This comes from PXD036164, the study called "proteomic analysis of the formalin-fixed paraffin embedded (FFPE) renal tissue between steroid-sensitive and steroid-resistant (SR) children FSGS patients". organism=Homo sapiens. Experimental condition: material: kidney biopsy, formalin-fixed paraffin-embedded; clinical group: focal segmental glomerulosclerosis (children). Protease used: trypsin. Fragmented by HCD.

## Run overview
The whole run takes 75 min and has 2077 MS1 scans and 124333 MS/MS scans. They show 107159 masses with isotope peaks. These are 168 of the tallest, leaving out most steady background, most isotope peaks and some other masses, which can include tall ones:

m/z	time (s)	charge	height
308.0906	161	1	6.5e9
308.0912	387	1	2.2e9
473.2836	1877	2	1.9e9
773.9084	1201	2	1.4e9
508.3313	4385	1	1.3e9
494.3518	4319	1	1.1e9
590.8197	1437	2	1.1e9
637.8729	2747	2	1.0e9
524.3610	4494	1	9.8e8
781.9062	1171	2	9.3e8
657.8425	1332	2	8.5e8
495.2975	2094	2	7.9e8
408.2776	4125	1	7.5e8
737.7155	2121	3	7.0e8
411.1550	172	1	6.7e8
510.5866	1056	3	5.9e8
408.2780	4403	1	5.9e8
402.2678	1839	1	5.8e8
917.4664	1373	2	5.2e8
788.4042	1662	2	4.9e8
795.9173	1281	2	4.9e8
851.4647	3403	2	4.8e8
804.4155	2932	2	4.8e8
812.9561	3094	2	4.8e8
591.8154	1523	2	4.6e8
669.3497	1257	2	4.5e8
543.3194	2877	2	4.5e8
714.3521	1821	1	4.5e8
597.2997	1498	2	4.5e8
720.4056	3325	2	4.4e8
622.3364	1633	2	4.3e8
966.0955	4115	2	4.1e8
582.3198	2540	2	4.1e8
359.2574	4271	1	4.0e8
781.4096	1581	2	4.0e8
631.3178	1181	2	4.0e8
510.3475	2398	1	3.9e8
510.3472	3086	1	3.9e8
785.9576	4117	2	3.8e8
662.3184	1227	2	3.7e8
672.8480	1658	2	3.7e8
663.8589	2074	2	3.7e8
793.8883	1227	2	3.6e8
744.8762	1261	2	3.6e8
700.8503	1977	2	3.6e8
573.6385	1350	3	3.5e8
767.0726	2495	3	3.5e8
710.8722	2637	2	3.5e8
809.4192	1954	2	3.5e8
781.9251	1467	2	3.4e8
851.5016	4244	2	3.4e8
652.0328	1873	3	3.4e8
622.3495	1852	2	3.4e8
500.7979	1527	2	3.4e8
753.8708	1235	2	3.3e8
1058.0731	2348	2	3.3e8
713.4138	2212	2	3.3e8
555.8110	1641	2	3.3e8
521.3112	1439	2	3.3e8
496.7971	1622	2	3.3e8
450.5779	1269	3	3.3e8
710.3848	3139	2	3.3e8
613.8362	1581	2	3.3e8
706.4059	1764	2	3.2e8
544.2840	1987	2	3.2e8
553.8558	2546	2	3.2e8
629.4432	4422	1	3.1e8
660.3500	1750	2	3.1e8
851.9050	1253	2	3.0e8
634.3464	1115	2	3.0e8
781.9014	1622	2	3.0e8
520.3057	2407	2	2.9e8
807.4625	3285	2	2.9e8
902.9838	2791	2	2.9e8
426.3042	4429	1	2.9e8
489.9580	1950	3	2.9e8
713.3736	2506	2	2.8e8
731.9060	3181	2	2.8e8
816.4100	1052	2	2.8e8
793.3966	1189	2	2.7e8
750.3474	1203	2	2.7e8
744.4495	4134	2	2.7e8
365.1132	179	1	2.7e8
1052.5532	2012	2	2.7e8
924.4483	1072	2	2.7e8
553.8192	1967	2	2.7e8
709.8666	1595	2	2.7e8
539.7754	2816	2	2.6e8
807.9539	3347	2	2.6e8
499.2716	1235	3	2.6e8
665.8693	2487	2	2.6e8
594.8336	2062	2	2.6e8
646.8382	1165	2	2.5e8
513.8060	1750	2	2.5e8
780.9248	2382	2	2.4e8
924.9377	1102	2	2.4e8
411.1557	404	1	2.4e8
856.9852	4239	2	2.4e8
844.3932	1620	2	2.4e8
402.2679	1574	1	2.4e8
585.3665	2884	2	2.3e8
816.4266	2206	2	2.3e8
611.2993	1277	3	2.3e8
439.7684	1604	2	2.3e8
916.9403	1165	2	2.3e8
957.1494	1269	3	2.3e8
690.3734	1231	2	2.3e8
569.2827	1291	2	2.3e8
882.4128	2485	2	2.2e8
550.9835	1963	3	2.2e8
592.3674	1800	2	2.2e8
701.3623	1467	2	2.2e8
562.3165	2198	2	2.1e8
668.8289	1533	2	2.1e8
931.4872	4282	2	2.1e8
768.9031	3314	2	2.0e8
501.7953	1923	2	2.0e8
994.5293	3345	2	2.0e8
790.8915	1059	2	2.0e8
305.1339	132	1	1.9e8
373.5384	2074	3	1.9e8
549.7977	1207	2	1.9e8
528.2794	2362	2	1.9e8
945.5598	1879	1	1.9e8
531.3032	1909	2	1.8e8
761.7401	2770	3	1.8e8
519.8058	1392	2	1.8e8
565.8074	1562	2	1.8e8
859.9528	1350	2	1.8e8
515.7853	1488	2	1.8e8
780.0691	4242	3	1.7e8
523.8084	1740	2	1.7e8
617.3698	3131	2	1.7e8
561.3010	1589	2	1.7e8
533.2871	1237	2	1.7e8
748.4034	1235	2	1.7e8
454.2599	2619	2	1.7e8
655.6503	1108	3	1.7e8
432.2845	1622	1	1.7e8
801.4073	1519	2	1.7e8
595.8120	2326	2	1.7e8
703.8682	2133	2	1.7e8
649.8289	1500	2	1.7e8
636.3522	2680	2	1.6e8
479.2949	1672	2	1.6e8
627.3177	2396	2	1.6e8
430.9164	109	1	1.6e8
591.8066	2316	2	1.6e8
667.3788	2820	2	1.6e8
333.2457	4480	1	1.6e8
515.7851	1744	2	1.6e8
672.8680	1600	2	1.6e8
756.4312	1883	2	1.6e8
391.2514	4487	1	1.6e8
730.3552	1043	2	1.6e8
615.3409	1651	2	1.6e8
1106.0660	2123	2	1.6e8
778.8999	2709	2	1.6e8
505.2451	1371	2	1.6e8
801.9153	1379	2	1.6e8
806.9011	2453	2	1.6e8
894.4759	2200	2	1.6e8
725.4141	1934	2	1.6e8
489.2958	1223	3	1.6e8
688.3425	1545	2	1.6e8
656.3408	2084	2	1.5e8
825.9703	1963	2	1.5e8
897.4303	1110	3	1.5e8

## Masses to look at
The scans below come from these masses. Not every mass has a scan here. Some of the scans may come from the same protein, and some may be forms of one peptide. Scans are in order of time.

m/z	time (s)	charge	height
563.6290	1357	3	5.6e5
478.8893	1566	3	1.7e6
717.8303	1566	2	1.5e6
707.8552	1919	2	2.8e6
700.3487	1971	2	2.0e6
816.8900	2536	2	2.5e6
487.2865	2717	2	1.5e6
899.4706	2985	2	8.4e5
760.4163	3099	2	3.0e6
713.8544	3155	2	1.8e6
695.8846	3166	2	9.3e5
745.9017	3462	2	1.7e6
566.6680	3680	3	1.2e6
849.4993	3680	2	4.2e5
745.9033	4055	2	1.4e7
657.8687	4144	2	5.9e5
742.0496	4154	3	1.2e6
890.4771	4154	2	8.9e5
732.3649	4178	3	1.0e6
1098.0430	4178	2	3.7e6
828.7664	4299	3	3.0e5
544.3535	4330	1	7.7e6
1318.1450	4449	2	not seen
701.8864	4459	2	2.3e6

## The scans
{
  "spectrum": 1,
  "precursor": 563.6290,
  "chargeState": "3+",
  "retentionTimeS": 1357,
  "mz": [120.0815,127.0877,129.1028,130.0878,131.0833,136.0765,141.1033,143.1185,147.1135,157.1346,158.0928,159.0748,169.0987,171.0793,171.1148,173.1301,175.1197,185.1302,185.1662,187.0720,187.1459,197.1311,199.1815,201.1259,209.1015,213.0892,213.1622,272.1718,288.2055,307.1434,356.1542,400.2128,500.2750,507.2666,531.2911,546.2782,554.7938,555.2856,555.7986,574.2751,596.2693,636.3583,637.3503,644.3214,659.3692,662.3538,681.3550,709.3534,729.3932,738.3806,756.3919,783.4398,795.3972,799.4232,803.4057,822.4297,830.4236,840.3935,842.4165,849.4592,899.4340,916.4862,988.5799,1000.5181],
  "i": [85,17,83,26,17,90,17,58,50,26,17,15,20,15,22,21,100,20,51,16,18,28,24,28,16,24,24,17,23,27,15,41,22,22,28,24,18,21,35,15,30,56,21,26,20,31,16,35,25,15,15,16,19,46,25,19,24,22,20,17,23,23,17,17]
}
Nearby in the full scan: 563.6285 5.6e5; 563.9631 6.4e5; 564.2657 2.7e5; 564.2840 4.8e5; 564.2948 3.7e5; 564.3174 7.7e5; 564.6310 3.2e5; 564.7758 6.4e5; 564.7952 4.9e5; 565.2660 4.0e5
Interpretation: GITM[Oxidation]GGGVGLSVHGQFR
How sure: 70%
Protein: 3-hydroxyisobutyryl-CoA hydrolase, mitochondrial (HIBCH, Q6NVY1), if the peptide is right
What each peak is: 120.0815 (immonium F); 143.1185 (a2); 158.0928 (y1-NH3); 171.1148 (b2); 175.1197 (y1); 507.2666 (y4); 644.3214 (y5); 709.3534 (y14++); 830.4236 (y7); 1000.5181 (y9)

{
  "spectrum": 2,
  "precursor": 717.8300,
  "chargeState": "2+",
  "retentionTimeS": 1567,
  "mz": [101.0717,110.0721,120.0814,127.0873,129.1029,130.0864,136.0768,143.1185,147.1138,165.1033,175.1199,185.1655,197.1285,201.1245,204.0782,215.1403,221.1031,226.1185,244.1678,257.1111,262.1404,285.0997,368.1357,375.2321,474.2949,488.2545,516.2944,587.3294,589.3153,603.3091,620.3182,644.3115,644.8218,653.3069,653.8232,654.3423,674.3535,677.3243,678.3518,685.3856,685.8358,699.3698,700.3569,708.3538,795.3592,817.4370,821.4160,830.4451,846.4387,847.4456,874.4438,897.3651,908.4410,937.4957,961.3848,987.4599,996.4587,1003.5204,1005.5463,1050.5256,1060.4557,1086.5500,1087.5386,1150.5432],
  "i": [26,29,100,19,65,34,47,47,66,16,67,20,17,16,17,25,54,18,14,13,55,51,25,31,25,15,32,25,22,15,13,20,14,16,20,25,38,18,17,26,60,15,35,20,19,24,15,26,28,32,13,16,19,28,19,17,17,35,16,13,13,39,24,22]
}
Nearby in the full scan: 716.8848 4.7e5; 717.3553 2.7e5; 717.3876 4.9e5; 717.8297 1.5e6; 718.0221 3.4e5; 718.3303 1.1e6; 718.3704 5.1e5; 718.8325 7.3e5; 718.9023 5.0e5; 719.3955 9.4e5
Interpretation: M[Oxidation]HM[Oxidation]WVEDVLDK
How sure: 99%
Protein: Prenylcysteine oxidase 1 (PCYOX1, Q9UHG3)
What each peak is: 110.0721 (immonium H); 129.1029 (y1-H2O); 130.0864 (y1-NH3); 147.1138 (y1); 221.1031 (b2-CH4SO); 257.1111 (a2); 262.1404 (y2); 285.0997 (b2); 375.2321 (y3); 474.2949 (y4); 589.3153 (y5); 644.3115 (y10++); 700.3569 (y6-H2O); 817.4370 (y7); 897.3651 (b7-CH4SO); 1003.5204 (y8); 1086.5500 (y9-CH4SO); 1150.5432 (y9)

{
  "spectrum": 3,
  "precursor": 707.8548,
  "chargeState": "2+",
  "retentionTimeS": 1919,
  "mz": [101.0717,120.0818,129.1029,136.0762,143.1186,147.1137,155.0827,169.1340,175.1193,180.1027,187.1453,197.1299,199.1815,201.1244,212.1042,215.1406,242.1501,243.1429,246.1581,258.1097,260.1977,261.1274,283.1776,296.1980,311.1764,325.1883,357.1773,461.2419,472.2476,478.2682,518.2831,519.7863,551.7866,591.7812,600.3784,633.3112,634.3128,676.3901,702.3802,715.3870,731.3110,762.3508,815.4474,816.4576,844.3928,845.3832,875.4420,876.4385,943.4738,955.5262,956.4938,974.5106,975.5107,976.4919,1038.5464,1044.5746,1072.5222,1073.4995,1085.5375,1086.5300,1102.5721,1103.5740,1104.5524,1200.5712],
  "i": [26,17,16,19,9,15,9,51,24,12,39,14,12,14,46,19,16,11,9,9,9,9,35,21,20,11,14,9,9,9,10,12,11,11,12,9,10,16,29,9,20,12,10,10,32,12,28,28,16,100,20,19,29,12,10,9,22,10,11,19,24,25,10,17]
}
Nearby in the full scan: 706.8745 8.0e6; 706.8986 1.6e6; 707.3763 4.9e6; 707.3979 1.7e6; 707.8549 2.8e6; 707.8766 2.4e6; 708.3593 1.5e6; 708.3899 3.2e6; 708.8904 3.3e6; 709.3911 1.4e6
Interpretation: TLQEVLTM[Dioxidation]EYR
How sure: 85%
Protein: 3-hydroxyisobutyryl-CoA hydrolase, mitochondrial (HIBCH, Q6NVY1)
What each peak is: 101.0717 (immonium Q); 136.0762 (immonium Y); 175.1193 (y1); 187.1453 (a2); 197.1299 (b2-H2O); 215.1406 (b2); 325.1883 (b3-H2O); 472.2476 (b4); 591.7812 (y9-H2O++); 731.3110 (y5); 844.3928 (y6); 943.4738 (y7); 1072.5222 (y8); 1200.5712 (y9)

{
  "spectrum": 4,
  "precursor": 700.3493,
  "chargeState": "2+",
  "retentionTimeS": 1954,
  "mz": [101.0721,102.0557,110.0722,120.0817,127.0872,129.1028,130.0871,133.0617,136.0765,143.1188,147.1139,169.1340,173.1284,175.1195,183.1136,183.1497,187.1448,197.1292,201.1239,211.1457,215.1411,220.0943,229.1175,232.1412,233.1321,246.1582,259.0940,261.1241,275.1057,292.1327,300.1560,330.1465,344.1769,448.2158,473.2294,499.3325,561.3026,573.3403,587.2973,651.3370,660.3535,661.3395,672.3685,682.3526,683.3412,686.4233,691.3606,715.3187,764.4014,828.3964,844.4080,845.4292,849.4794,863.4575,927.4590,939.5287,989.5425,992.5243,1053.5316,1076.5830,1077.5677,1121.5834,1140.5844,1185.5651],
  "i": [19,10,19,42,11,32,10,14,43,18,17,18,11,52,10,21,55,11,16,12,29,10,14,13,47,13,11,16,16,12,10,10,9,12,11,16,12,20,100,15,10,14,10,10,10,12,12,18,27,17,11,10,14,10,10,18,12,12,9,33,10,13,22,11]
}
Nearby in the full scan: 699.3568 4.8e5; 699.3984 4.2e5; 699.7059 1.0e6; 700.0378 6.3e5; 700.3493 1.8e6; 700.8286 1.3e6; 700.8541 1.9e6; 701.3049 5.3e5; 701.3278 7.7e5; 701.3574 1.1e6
Compared with scan 3, this peptide measures about 15.01 Da lighter. Shared peaks include that scan's b2 and y1. Moved by the same mass: scan 3's y9 to 1185.5651.
Interpretation: TLQ[Deamidated]EVLTM[Oxidation]EYR
How sure: 99%
Protein: 3-hydroxyisobutyryl-CoA hydrolase, mitochondrial (HIBCH, Q6NVY1)
What each peak is: 102.0557 (immonium E); 136.0765 (immonium Y); 175.1195 (y1); 187.1448 (a2); 197.1292 (b2-H2O); 215.1411 (b2); 344.1769 (b3); 473.2294 (b4); 715.3187 (y5); 764.4014 (y6-CH4SO); 828.3964 (y6); 927.4590 (y7); 1185.5651 (y9)

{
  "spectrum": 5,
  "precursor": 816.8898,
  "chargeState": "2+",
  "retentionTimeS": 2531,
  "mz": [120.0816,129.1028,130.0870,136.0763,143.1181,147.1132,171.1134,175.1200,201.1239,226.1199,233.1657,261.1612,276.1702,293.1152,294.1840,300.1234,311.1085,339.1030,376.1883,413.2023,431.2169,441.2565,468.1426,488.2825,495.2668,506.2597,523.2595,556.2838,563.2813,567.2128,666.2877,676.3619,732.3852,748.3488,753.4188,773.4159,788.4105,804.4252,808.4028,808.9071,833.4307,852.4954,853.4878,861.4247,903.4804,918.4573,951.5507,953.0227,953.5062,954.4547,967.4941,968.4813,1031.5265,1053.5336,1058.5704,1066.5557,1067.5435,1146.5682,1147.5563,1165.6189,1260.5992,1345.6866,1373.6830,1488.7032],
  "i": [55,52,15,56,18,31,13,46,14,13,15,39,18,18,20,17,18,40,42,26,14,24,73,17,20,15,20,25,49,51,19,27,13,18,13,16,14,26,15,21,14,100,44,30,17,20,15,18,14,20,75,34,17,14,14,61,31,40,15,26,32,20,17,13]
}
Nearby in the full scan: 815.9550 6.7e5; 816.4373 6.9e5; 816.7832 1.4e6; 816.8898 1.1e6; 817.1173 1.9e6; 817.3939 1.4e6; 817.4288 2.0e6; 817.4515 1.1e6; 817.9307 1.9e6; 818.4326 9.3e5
Interpretation: [Formyl]-M[Oxidation]YEVVYQIGTETR
How sure: 85%
Protein: Prenylcysteine oxidase 1 (PCYOX1, Q9UHG3)
What each peak is: 136.0763 (immonium Y); 175.1200 (y1); 276.1702 (y2); 311.1085 (a2); 339.1030 (b2); 468.1426 (b3); 506.2597 (y4); 563.2813 (y5); 567.2128 (b4); 666.2877 (b5); 676.3619 (y6); 804.4252 (y7); 967.4941 (y8); 1066.5557 (y9); 1165.6189 (y10)

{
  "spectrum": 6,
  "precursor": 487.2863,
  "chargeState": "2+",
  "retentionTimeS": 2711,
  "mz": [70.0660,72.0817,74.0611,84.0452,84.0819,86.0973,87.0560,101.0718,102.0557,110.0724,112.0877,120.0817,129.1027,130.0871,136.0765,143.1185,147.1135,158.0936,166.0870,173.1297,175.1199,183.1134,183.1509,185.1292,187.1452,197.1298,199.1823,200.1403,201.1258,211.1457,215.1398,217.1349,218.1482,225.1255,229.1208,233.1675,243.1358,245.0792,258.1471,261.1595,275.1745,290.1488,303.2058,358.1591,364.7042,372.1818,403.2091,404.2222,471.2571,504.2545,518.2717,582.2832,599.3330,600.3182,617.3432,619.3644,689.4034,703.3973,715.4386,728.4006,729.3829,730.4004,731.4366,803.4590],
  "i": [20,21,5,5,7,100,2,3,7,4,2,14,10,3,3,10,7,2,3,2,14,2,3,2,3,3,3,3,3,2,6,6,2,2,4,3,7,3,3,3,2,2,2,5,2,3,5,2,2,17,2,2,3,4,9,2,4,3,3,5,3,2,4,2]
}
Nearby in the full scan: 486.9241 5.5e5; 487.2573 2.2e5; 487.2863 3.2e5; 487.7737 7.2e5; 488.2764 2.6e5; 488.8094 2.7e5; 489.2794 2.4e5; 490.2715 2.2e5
Interpretation: unidentified

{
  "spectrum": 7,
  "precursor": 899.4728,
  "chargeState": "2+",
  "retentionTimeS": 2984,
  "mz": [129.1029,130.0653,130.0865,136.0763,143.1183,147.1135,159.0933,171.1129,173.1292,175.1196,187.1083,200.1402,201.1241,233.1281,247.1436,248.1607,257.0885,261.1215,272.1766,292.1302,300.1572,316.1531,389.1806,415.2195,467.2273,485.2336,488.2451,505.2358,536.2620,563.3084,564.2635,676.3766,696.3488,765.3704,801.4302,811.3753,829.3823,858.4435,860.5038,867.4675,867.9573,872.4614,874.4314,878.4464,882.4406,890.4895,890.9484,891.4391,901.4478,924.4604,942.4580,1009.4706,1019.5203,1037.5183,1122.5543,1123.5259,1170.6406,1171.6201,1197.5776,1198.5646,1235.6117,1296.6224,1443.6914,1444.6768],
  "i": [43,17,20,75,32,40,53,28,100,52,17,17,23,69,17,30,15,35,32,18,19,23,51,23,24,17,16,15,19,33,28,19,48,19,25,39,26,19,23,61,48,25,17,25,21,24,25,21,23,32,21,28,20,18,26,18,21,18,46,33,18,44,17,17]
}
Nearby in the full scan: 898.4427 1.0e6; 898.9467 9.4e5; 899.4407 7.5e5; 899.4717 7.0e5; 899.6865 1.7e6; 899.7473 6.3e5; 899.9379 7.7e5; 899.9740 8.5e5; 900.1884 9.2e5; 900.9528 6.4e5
Interpretation: [Formyl]-NGGLGHM[Oxidation]NIALLSDLTK
How sure: 80%
Protein: Thioredoxin-dependent peroxide reductase, mitochondrial (PRDX3, P30048), if the peptide is right
What each peak is: 129.1029 (y1-H2O); 130.0865 (y1-NH3); 147.1135 (y1); 248.1607 (y2); 257.0885 (b3); 505.2358 (b10++); 536.2620 (a6); 563.3084 (y5); 564.2635 (b6); 676.3766 (y6); 860.5038 (y8); 867.4675 (precursor-CH4SO++); 890.9484 (precursor-NH3++); 1009.4706 (b10); 1122.5543 (b11); 1171.6201 (b12-CH4SO); 1235.6117 (b12)

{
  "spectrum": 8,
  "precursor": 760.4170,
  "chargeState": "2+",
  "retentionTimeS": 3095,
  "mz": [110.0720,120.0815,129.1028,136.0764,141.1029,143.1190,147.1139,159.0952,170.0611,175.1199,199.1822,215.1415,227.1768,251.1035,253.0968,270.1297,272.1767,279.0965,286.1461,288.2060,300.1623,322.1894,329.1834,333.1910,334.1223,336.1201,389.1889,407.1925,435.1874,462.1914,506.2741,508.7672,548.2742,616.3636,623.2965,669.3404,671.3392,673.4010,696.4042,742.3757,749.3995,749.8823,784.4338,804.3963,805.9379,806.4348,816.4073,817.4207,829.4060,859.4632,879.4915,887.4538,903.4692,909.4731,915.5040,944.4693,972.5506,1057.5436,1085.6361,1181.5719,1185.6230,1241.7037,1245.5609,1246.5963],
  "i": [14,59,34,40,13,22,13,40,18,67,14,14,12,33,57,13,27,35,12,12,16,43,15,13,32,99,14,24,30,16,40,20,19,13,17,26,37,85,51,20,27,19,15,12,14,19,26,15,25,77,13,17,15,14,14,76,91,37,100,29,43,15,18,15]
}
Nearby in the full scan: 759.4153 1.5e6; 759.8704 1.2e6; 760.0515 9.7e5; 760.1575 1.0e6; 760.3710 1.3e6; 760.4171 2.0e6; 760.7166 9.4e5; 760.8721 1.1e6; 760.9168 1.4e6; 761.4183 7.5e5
Interpretation: DYGVLLE[Carbamidomethyl]GSGLALR
How sure: 75%
Protein: Thioredoxin-dependent peroxide reductase, mitochondrial (PRDX3, P30048), if the peptide is right
What each peak is: 136.0764 (immonium Y); 175.1199 (y1); 251.1035 (a2); 279.0965 (b2); 288.2060 (y2); 329.1834 (int(SGLA)); 336.1201 (b3); 407.1925 (a4); 435.1874 (b4); 548.2742 (b5); 673.4010 (y7); 829.4060 (b7-H2O); 859.4632 (y8); 972.5506 (y9); 1085.6361 (y10)

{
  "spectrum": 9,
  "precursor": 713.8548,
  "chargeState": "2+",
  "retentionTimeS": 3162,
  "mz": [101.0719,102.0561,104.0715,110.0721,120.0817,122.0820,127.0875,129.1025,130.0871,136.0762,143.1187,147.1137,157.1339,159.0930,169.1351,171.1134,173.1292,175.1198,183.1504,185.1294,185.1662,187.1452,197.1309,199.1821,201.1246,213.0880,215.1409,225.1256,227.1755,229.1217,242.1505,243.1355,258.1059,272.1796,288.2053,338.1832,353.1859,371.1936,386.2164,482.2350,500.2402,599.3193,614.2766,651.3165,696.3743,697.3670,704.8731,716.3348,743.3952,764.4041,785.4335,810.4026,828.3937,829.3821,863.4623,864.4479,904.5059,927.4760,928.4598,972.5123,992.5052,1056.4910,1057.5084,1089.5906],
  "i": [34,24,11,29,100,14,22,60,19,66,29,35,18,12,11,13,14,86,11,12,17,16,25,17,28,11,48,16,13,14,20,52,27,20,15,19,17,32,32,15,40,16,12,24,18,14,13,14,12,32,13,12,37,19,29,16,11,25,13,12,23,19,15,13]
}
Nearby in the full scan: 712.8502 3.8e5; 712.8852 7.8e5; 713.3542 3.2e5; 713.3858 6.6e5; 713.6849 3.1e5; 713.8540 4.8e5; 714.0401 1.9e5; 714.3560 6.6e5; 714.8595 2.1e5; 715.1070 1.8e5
Relative to scan 4, this peptide measures about 27.01 Da heavier. Recurring here: that scan's y1, y6 and y7. Shifted by that mass: that scan's b3 to 371.1936, b4 to 500.2402.
Interpretation: [Formyl]-TLQEVLTM[Oxidation]EYR
How sure: 85%
Protein: 3-hydroxyisobutyryl-CoA hydrolase, mitochondrial (HIBCH, Q6NVY1)
What each peak is: 101.0719 (immonium Q); 102.0561 (a1); 136.0762 (immonium Y); 175.1198 (y1); 215.1409 (a2); 225.1256 (b2-H2O); 243.1355 (b2); 338.1832 (y2); 353.1859 (b3-H2O); 371.1936 (b3); 500.2402 (b4); 651.3165 (y5-CH4SO); 828.3937 (y6); 863.4623 (y7-CH4SO); 927.4760 (y7); 992.5052 (y8-CH4SO)

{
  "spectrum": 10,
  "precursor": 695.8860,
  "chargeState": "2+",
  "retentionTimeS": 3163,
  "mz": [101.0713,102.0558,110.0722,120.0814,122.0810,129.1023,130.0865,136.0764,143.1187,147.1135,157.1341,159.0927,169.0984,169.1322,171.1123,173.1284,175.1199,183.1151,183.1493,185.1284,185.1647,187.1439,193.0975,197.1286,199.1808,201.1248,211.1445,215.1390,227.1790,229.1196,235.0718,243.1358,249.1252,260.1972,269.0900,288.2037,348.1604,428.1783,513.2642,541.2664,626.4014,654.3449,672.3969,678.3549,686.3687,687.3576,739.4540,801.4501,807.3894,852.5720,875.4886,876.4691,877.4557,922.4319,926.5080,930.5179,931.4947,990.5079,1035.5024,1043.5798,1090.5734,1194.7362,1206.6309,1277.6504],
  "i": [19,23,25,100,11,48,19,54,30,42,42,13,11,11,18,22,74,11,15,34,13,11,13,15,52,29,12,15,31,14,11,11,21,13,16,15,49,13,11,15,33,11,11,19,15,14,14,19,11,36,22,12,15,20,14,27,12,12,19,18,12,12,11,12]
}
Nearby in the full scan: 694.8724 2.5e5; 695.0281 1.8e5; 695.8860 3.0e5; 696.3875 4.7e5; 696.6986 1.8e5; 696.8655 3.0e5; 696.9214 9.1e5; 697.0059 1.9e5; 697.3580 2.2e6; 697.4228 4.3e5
Interpretation: LAM[Dioxidation]LEEDLLALK
How sure: 90%
Protein: 3-hydroxyisobutyryl-CoA hydrolase, mitochondrial (HIBCH, Q6NVY1)
What each peak is: 102.0558 (immonium E); 129.1023 (y1-H2O); 130.0865 (y1-NH3); 147.1135 (y1); 157.1341 (a2); 185.1284 (b2); 260.1972 (y2); 348.1604 (b3); 687.3576 (precursor-NH3++); 930.5179 (y8); 1206.6309 (y10); 1277.6504 (y11)

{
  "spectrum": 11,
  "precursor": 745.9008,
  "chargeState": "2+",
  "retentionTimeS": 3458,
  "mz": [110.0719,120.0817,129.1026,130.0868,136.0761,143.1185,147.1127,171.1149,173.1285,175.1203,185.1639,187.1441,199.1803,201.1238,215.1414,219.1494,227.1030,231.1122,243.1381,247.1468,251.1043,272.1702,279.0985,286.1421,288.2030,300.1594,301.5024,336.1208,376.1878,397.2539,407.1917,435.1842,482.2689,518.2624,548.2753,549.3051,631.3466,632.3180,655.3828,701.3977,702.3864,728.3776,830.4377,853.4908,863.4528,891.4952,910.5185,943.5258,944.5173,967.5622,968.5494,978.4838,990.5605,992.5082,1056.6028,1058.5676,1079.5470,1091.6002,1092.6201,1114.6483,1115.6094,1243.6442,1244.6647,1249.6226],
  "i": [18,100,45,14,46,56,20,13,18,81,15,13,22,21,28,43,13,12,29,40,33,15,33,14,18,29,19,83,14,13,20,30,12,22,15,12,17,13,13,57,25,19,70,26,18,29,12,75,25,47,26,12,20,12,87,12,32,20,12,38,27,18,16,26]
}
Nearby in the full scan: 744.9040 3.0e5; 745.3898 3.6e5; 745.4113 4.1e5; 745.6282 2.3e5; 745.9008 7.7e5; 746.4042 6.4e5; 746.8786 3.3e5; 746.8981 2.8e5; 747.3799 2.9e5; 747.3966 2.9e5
Interpretation: DYGVLLEGS[Formyl]GLALR
How sure: 80%
Protein: Thioredoxin-dependent peroxide reductase, mitochondrial (PRDX3, P30048), if the peptide is right
What each peak is: 136.0761 (immonium Y); 175.1203 (y1); 251.1043 (a2); 279.0985 (b2); 286.1421 (int(S[Formyl]GL)); 288.2030 (y2); 300.1594 (int(LEG)); 336.1208 (b3); 407.1917 (a4); 435.1842 (b4); 548.2753 (b5); 701.3977 (y7); 830.4377 (y8); 943.5258 (y9); 1056.6028 (y10)

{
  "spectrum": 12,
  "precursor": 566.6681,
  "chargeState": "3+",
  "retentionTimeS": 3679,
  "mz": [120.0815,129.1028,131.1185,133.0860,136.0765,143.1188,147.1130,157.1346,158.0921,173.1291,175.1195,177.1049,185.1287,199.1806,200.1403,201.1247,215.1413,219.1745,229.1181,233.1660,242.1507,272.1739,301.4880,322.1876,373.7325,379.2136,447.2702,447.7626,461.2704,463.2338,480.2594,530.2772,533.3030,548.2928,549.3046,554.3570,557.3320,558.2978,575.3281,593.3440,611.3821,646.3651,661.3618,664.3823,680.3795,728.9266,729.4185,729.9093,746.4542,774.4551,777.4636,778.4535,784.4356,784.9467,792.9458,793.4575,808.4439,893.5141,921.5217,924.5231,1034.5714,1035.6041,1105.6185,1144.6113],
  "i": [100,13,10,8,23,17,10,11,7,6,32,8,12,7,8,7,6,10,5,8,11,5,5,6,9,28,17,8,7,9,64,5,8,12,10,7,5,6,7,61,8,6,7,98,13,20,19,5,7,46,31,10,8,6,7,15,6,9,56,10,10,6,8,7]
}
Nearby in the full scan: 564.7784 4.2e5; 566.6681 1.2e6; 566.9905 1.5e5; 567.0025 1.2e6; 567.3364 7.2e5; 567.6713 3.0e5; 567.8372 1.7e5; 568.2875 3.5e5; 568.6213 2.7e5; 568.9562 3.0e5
Interpretation: LQGK[Methyl]LGYFLALTGFR
How sure: 85%
Protein: 3-hydroxyisobutyryl-CoA hydrolase, mitochondrial (HIBCH, Q6NVY1)
What each peak is: 120.0815 (immonium F); 136.0765 (immonium Y); 157.1346 (int(LA-CO)); 158.0921 (y1-NH3); 175.1195 (y1); 185.1287 (int(LA)); 200.1403 (int(GK[Methyl])); 215.1413 (int(LT)); 242.1507 (b2); 322.1876 (y2); 379.2136 (y3); 461.2704 (b8++); 463.2338 (y4-NH3); 480.2594 (y4); 554.3570 (b5); 575.3281 (y5-H2O); 593.3440 (y5); 611.3821 (b6); 646.3651 (y6-H2O); 664.3823 (y6); 680.3795 (b13-NH3++); 728.9266 (y13++); 746.4542 (a7); 774.4551 (b7); 777.4636 (y7); 784.4356 (y14-NH3++); 792.9458 (y14++); 921.5217 (b8); 924.5231 (y8); 1105.6185 (b10); 1144.6113 (y10)

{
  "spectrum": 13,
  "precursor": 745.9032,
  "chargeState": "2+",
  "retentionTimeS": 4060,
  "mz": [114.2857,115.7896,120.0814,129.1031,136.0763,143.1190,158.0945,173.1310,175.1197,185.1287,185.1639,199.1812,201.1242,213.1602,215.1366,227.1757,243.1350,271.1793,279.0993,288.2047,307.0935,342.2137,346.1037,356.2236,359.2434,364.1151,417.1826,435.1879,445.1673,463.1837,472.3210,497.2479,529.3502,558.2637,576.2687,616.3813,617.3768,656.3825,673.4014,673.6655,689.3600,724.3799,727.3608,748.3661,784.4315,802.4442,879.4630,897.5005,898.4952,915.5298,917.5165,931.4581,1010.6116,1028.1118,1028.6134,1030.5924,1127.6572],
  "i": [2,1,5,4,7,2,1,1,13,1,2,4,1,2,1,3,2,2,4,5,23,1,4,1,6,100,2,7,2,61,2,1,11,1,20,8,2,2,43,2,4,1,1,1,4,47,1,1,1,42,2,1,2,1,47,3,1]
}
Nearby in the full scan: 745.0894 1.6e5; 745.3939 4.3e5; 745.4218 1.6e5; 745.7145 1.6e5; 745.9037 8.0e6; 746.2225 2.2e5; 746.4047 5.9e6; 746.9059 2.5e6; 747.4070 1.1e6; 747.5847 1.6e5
Interpretation: [Formyl]-DYGVLLEGSGLALR
How sure: 85%
Protein: Thioredoxin-dependent peroxide reductase, mitochondrial (PRDX3, P30048)
What each peak is: 136.0763 (immonium Y); 158.0945 (y1-NH3); 175.1197 (y1); 185.1287 (int(LA)); 185.1639 (int(VL-CO)); 199.1812 (int(LL-CO)); 213.1602 (int(VL)); 227.1757 (int(LL)); 243.1350 (int(LE)); 271.1793 (y2-NH3); 279.0993 (a2); 288.2047 (y2); 307.0935 (b2); 342.2137 (y3-NH3); 346.1037 (b3-H2O); 359.2434 (y3); 364.1151 (b3); 435.1879 (a4); 463.1837 (b4); 472.3210 (y4); 529.3502 (y5); 558.2637 (b5-H2O); 576.2687 (b5); 616.3813 (y6); 673.4014 (y7); 689.3600 (b6); 784.4315 (y8-H2O); 802.4442 (y8); 898.4952 (y9-NH3); 915.5298 (y9); 1010.6116 (y10-H2O); 1028.6134 (y10)

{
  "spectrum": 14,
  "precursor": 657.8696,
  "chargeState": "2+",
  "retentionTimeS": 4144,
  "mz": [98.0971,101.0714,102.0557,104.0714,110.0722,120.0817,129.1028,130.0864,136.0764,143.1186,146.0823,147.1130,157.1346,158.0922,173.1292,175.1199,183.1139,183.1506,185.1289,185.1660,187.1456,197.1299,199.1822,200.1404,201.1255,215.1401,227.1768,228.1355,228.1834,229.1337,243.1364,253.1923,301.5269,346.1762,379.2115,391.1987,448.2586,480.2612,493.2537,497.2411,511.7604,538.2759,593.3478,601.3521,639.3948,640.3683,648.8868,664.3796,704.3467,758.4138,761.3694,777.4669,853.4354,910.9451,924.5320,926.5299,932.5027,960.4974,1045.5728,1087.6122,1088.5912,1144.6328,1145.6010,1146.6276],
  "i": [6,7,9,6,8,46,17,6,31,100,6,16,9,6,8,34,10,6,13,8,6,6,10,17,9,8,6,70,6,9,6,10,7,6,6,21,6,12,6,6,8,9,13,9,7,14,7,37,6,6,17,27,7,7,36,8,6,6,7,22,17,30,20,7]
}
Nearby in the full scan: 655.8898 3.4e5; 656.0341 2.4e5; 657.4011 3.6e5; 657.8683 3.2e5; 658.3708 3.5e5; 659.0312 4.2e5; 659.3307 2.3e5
Relative to scan 12, the neutral mass is about 383.26 Da lighter. Shared peaks include scan 12's y1, y3, y4, y5, y6, y7, y8 and y10. Shifted by that mass: that scan's b7 to 391.1987 (b3 here), b8 to 538.2759 (b4 here).
Interpretation: [Carbamidomethyl]-LGYFLALTGFR
How sure: 85%
Protein: 3-hydroxyisobutyryl-CoA hydrolase, mitochondrial (HIBCH, Q6NVY1)
What each peak is: 120.0817 (immonium F); 136.0764 (immonium Y); 143.1186 (a1); 157.1346 (int(LA-CO)); 158.0922 (y1-NH3); 175.1199 (y1); 185.1289 (int(LA)); 187.1456 (int(LT-CO)); 197.1299 (int(LT-H2O)); 200.1404 (a2); 215.1401 (int(LT)); 228.1355 (b2); 379.2115 (y3); 391.1987 (b3); 480.2612 (y4); 538.2759 (b4); 593.3478 (y5); 664.3796 (y6); 777.4669 (y7); 924.5320 (y8); 1087.6122 (y9); 1144.6328 (y10)

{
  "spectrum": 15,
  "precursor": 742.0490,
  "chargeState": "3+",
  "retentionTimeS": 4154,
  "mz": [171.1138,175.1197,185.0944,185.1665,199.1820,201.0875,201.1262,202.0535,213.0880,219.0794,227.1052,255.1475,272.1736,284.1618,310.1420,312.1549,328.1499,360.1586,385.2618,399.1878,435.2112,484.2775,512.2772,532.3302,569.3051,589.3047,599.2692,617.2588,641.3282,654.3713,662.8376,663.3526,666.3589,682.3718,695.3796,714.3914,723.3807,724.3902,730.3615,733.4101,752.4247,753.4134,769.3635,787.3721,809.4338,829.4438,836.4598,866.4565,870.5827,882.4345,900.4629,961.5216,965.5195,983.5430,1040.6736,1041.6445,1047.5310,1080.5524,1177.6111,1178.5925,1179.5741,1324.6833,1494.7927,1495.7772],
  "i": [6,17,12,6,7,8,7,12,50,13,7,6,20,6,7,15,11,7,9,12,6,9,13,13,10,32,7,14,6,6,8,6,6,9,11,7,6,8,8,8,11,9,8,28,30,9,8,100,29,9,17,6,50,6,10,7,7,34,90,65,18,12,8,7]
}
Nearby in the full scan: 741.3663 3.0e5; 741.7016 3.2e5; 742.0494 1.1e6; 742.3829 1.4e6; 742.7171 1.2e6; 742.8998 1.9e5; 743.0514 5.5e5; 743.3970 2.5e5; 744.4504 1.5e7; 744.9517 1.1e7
Interpretation: AM[Oxidation]PETAIGLFPDVGGGYFLPR
How sure: 98%
Protein: 3-hydroxyisobutyryl-CoA hydrolase, mitochondrial (HIBCH, Q6NVY1)
What each peak is: 171.1138 (int(IG)); 175.1197 (y1); 185.0944 (int(PD-CO)); 213.0880 (int(PD)); 219.0794 (b2); 227.1052 (int(PE)); 255.1475 (y2-NH3); 272.1736 (y2); 310.1420 (int(PET-H2O)); 312.1549 (int(PDV)); 328.1499 (int(PET)); 360.1586 (int(FPD)); 385.2618 (y3); 399.1878 (int(PETA)); 512.2772 (int(PETAI)); 532.3302 (y4); 589.3047 (y11++); 617.2588 (b6); 662.8376 (y12++); 695.3796 (y5); 730.3615 (b7); 752.4247 (y6); 769.3635 (b8-H2O); 787.3721 (b8); 809.4338 (y7); 836.4598 (b9-CH4SO); 866.4565 (y8); 882.4345 (b9-H2O); 900.4629 (b9); 965.5195 (y9); 1047.5310 (b10); 1080.5524 (y10); 1177.6111 (y11); 1324.6833 (y12); 1494.7927 (y14)

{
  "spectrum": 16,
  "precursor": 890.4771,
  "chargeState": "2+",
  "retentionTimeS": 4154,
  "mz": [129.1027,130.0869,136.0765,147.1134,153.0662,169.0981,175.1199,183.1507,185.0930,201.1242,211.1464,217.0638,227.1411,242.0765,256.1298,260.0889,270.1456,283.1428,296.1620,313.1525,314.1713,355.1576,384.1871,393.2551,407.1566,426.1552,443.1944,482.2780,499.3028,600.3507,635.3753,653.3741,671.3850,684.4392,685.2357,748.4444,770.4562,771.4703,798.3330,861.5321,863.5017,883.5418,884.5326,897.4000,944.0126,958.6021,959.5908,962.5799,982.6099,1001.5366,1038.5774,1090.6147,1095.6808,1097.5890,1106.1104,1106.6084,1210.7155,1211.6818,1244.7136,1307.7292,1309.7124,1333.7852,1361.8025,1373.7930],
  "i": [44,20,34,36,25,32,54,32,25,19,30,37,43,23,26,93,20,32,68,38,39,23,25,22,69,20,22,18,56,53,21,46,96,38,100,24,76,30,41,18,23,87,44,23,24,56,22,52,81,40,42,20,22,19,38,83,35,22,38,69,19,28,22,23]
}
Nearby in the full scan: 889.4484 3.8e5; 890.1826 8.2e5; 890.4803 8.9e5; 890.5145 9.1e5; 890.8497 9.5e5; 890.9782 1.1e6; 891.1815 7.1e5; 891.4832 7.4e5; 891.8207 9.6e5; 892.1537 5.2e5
Interpretation: [Carbamidomethyl]-SDFYDIVLVATPLNR
How sure: 65%
Not ruled out: SD[Carbamidomethyl]FYDIVLVATPLNR - 10%
These differ only in where the modification sits.
Protein: Prenylcysteine oxidase 1 (PCYOX1, Q9UHG3), if the peptide is right
What each peak is (top candidate): 136.0765 (immonium Y); 175.1199 (y1); 183.1507 (int(PL-CO)); 211.1464 (int(PL)); 242.0765 (b2-H2O); 260.0889 (b2); 270.1456 (int(ATP)); 407.1566 (b3); 482.2780 (y4-NH3); 499.3028 (y4); 600.3507 (y5); 653.3741 (y6-H2O); 671.3850 (y6); 770.4562 (y7); 798.3330 (b6); 883.5418 (y8); 897.4000 (b7); 982.6099 (y9); 1095.6808 (y10); 1210.7155 (y11); 1373.7930 (y12)

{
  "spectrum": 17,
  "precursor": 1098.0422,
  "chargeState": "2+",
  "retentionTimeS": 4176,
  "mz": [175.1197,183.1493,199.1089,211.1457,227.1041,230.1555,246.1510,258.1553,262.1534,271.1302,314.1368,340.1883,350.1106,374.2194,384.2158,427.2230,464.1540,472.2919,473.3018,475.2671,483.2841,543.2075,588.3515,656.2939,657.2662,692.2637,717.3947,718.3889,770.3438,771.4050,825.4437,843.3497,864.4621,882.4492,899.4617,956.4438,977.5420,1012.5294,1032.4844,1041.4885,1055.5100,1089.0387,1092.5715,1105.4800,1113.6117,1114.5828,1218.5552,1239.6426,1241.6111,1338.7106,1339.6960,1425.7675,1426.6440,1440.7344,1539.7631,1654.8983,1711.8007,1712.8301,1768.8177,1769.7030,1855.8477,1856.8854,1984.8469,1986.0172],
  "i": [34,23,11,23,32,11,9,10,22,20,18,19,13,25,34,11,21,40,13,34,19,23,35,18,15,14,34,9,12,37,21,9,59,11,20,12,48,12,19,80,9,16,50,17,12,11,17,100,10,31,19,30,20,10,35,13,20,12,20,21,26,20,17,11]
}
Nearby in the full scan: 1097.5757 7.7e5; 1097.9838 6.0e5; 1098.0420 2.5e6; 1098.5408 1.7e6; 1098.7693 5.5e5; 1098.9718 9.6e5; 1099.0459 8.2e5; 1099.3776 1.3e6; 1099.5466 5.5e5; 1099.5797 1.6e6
Interpretation: IPESGGDNSVFDIFELTGAAR
How sure: 99%
Protein: Thrombospondin-1 (THBS1, P07996)
What each peak is: 175.1197 (y1); 183.1493 (a2); 199.1089 (int(PE-CO)); 211.1457 (b2); 227.1041 (int(PE)); 314.1368 (int(PES)); 340.1883 (b3); 374.2194 (y4); 427.2230 (b4); 475.2671 (y5); 543.2075 (int(PESGGD)); 588.3515 (y6); 656.2939 (b7); 717.3947 (y7); 770.3438 (b8); 864.4621 (y8); 956.4438 (b10); 977.5420 (y9); 1032.4844 (y20-H2O++); 1041.4885 (y20++); 1089.0387 (precursor-H2O++); 1092.5715 (y10); 1239.6426 (y11); 1338.7106 (y12); 1539.7631 (y14); 1711.8007 (y16); 1768.8177 (y17); 1855.8477 (y18)

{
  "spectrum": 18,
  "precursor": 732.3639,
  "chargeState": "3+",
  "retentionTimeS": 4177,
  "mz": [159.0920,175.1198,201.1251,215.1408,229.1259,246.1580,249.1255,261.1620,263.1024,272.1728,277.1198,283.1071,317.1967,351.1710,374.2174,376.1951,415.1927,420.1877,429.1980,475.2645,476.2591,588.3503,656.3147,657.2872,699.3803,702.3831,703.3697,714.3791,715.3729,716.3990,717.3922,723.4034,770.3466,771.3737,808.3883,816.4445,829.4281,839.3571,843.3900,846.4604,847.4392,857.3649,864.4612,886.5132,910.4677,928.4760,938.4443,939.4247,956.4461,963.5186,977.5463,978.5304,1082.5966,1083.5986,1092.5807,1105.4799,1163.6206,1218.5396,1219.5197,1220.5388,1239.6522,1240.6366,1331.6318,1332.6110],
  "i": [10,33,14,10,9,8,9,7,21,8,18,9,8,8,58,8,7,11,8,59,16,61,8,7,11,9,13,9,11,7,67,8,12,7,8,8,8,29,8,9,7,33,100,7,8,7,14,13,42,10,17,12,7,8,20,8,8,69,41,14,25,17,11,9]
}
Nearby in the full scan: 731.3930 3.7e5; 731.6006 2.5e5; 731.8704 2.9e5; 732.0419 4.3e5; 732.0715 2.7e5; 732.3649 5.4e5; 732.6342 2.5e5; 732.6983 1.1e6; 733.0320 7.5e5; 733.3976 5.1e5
Same neutral mass as scan 17, at another charge and at about the same time. The peaks in common include scan 17's y4, y5, y6, y7, y8, y9, y10 and y11.
Interpretation: IPESGGDNSVFDIFELTGAAR
How sure: 99%
Protein: Thrombospondin-1 (THBS1, P07996)
What each peak is: 175.1198 (y1); 215.1408 (int(LT)); 229.1259 (y2-NH3); 246.1580 (y2); 249.1255 (int(FE-CO)); 261.1620 (int(IF)); 263.1024 (int(FD)); 277.1198 (int(FE)); 317.1967 (y3); 374.2174 (y4); 475.2645 (y5); 588.3503 (y6); 699.3803 (y7-H2O); 717.3922 (y7); 770.3466 (b8); 839.3571 (b9-H2O); 846.4604 (y8-H2O); 847.4392 (y8-NH3); 857.3649 (b9); 864.4612 (y8); 938.4443 (b10-H2O); 939.4247 (b10-NH3); 956.4461 (b10); 977.5463 (y9); 1092.5807 (y10); 1218.5396 (b12); 1239.6522 (y11); 1331.6318 (b13)

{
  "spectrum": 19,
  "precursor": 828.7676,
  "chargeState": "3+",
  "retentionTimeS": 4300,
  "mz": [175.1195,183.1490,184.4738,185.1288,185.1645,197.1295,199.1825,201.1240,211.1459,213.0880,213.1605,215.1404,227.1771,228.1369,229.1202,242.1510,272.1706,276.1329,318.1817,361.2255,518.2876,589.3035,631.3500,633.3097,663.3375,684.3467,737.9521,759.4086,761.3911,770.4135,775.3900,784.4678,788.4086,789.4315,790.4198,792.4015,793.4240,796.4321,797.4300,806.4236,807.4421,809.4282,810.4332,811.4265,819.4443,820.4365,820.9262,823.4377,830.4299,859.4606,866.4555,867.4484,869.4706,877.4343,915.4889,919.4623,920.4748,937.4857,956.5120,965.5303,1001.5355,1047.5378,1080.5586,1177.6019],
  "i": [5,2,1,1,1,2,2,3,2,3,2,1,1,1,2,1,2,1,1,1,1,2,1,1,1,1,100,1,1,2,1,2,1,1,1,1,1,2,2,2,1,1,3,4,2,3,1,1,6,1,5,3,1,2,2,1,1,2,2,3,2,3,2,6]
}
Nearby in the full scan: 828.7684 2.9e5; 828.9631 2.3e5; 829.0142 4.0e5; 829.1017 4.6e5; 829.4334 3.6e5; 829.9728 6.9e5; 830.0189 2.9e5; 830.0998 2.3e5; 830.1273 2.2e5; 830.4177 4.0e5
Relative to scan 15, the neutral mass is about 260.16 Da heavier. Recurring here: that scan's y1, y2, y7, y8, y9, y10, y11 and y11++. Moved by the same mass: that scan's b8 to 1047.5378 (b10 here).
Interpretation: LFAM[Oxidation]PETAIGLFPDVGGGYFLPR
How sure: 70%
Not ruled out: LFAMP[Oxidation]ETAIGLFPDVGGGYFLPR - 20%
These differ only in where the modification sits.
Protein: 3-hydroxyisobutyryl-CoA hydrolase, mitochondrial (HIBCH, Q6NVY1)
What each peak is (top candidate): 175.1195 (y1); 272.1706 (y2); 589.3035 (y11++); 792.4015 (y7-NH3); 809.4282 (y7); 866.4555 (y8); 965.5303 (y9); 1047.5378 (b10); 1080.5586 (y10); 1177.6019 (y11)

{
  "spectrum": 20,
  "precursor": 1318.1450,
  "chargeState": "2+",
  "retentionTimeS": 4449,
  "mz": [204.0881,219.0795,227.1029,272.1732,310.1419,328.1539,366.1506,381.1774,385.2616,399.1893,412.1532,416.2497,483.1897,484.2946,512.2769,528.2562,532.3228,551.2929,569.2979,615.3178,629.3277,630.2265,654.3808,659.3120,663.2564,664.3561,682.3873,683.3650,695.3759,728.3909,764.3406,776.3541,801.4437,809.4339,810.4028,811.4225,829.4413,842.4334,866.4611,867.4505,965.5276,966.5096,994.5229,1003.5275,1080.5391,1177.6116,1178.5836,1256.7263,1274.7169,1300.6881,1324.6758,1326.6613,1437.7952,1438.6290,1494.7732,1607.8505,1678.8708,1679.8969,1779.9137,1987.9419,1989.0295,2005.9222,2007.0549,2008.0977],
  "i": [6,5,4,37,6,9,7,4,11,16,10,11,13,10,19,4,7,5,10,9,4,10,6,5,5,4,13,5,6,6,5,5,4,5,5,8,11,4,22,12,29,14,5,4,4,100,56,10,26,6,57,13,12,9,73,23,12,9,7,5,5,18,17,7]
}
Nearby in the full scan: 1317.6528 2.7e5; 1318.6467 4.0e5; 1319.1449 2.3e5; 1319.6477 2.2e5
Against scan 15, this peptide measures about 411.15 Da heavier. Recurring here: that scan's y5, y7, y8, y9, y10, y11, y12 and y14. Shifted by that mass: that scan's b2 to 630.2265 (b5 here).
Interpretation: C[Trioxidation]LFAM[Oxidation]PETAIGLFPDVGGGYFLPR
How sure: 85%
Protein: 3-hydroxyisobutyryl-CoA hydrolase, mitochondrial (HIBCH, Q6NVY1)
What each peak is: 219.0795 (int(AM[Oxidation])); 227.1029 (int(PE)); 272.1732 (y2); 366.1506 (int(FAM[Oxidation])); 385.2616 (y3); 399.1893 (int(PETA)); 412.1532 (b3); 483.1897 (b4); 532.3228 (y4); 630.2265 (b5); 695.3759 (y5); 809.4339 (y7); 866.4611 (y8); 965.5276 (y9); 994.5229 (y19-H2O++); 1003.5275 (y19++); 1080.5391 (y10); 1177.6116 (y11); 1324.6758 (y12); 1494.7732 (y14); 1607.8505 (y15); 1678.8708 (y16); 1779.9137 (y17); 1989.0295 (y19-NH3)

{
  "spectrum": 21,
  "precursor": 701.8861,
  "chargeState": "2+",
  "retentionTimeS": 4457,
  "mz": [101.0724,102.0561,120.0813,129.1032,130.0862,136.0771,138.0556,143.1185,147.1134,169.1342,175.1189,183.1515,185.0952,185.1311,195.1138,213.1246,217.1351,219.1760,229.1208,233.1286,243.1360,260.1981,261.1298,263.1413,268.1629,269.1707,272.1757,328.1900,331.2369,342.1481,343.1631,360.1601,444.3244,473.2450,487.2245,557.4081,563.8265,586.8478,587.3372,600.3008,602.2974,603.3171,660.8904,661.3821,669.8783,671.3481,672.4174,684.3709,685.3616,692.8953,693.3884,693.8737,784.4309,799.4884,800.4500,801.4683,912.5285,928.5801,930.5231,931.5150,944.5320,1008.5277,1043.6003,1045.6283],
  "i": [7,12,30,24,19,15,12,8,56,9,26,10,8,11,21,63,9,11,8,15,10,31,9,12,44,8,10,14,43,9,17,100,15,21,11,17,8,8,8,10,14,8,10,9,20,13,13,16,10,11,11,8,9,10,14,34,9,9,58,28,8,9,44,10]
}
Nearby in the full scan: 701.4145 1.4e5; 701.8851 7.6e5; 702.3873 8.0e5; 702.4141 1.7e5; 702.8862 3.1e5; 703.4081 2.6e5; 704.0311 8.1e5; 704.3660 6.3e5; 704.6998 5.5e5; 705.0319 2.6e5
Compared with scan 10, this peptide measures about 12.00 Da heavier. Shared peaks include scan 10's y1, y2 and y8. Shifted by that mass: scan 10's b3 to 360.1601.
Interpretation: [Formyl]-LAM[Oxidation]LEEDLLALK
How sure: 85%
Protein: 3-hydroxyisobutyryl-CoA hydrolase, mitochondrial (HIBCH, Q6NVY1)
What each peak is: 102.0561 (immonium E); 129.1032 (y1-H2O); 130.0862 (y1-NH3); 147.1134 (y1); 185.1311 (a2); 195.1138 (b2-H2O); 213.1246 (b2); 229.1208 (int(DL)); 243.1360 (int(LE)); 260.1981 (y2); 261.1298 (int(M[Oxidation]L)); 331.2369 (y3); 342.1481 (b3-H2O); 360.1601 (b3); 444.3244 (y4); 473.2450 (b4); 557.4081 (y5); 602.2974 (b5); 669.8783 (precursor-CH4SO++); 672.4174 (y6); 784.4309 (y7-NH3); 801.4683 (y7); 930.5231 (y8); 1008.5277 (b9-CH4SO); 1043.6003 (y9)

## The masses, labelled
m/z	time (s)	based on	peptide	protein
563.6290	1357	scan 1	GITM[Oxidation]GGGVGLSVHGQFR (uncertain)	HIBCH, if the peptide is right
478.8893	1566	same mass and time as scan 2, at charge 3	M[Oxidation]HM[Oxidation]WVEDVLDK	PCYOX1
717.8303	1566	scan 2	M[Oxidation]HM[Oxidation]WVEDVLDK	PCYOX1
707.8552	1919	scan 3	TLQEVLTM[Dioxidation]EYR	HIBCH
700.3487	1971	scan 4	TLQ[Deamidated]EVLTM[Oxidation]EYR	HIBCH
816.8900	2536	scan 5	[Formyl]-M[Oxidation]YEVVYQIGTETR	PCYOX1
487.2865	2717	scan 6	no label	-
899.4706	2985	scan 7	[Formyl]-NGGLGHM[Oxidation]NIALLSDLTK (uncertain)	PRDX3, if the peptide is right
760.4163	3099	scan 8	DYGVLLE[Carbamidomethyl]GSGLALR (uncertain)	PRDX3, if the peptide is right
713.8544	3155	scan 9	[Formyl]-TLQEVLTM[Oxidation]EYR	HIBCH
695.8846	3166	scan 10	LAM[Dioxidation]LEEDLLALK	HIBCH
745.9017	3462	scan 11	DYGVLLEGS[Formyl]GLALR (uncertain)	PRDX3, if the peptide is right
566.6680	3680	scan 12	LQGK[Methyl]LGYFLALTGFR	HIBCH
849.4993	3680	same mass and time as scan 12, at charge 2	LQGK[Methyl]LGYFLALTGFR	HIBCH
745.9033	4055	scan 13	[Formyl]-DYGVLLEGSGLALR	PRDX3
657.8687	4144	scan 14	[Carbamidomethyl]-LGYFLALTGFR	HIBCH
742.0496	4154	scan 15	AM[Oxidation]PETAIGLFPDVGGGYFLPR	HIBCH
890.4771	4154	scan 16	[Carbamidomethyl]-SDFYDIVLVATPLNR (uncertain)	PCYOX1, if the peptide is right
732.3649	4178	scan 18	IPESGGDNSVFDIFELTGAAR	THBS1
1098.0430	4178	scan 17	IPESGGDNSVFDIFELTGAAR	THBS1
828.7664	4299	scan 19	LFAM[Oxidation]PETAIGLFPDVGGGYFLPR (site uncertain)	HIBCH
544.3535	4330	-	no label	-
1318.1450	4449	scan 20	C[Trioxidation]LFAM[Oxidation]PETAIGLFPDVGGGYFLPR	HIBCH
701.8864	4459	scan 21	[Formyl]-LAM[Oxidation]LEEDLLALK	HIBCH

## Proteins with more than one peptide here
- Scans 2 and 5: 2 peptides of Prenylcysteine oxidase 1 (PCYOX1, Q9UHG3). These scans cover residues 152-162 and 292-304 of its 505 residues. Scan 16 may belong here too.
- Scans 3, 4, 9, 10, 12, 14, 15, 19, 20 and 21: 7 peptides of 3-hydroxyisobutyryl-CoA hydrolase, mitochondrial (HIBCH, Q6NVY1). These scans cover residues 163-201, 222-233 and 321-331 of its 386 residues. Scan 1 may belong here too.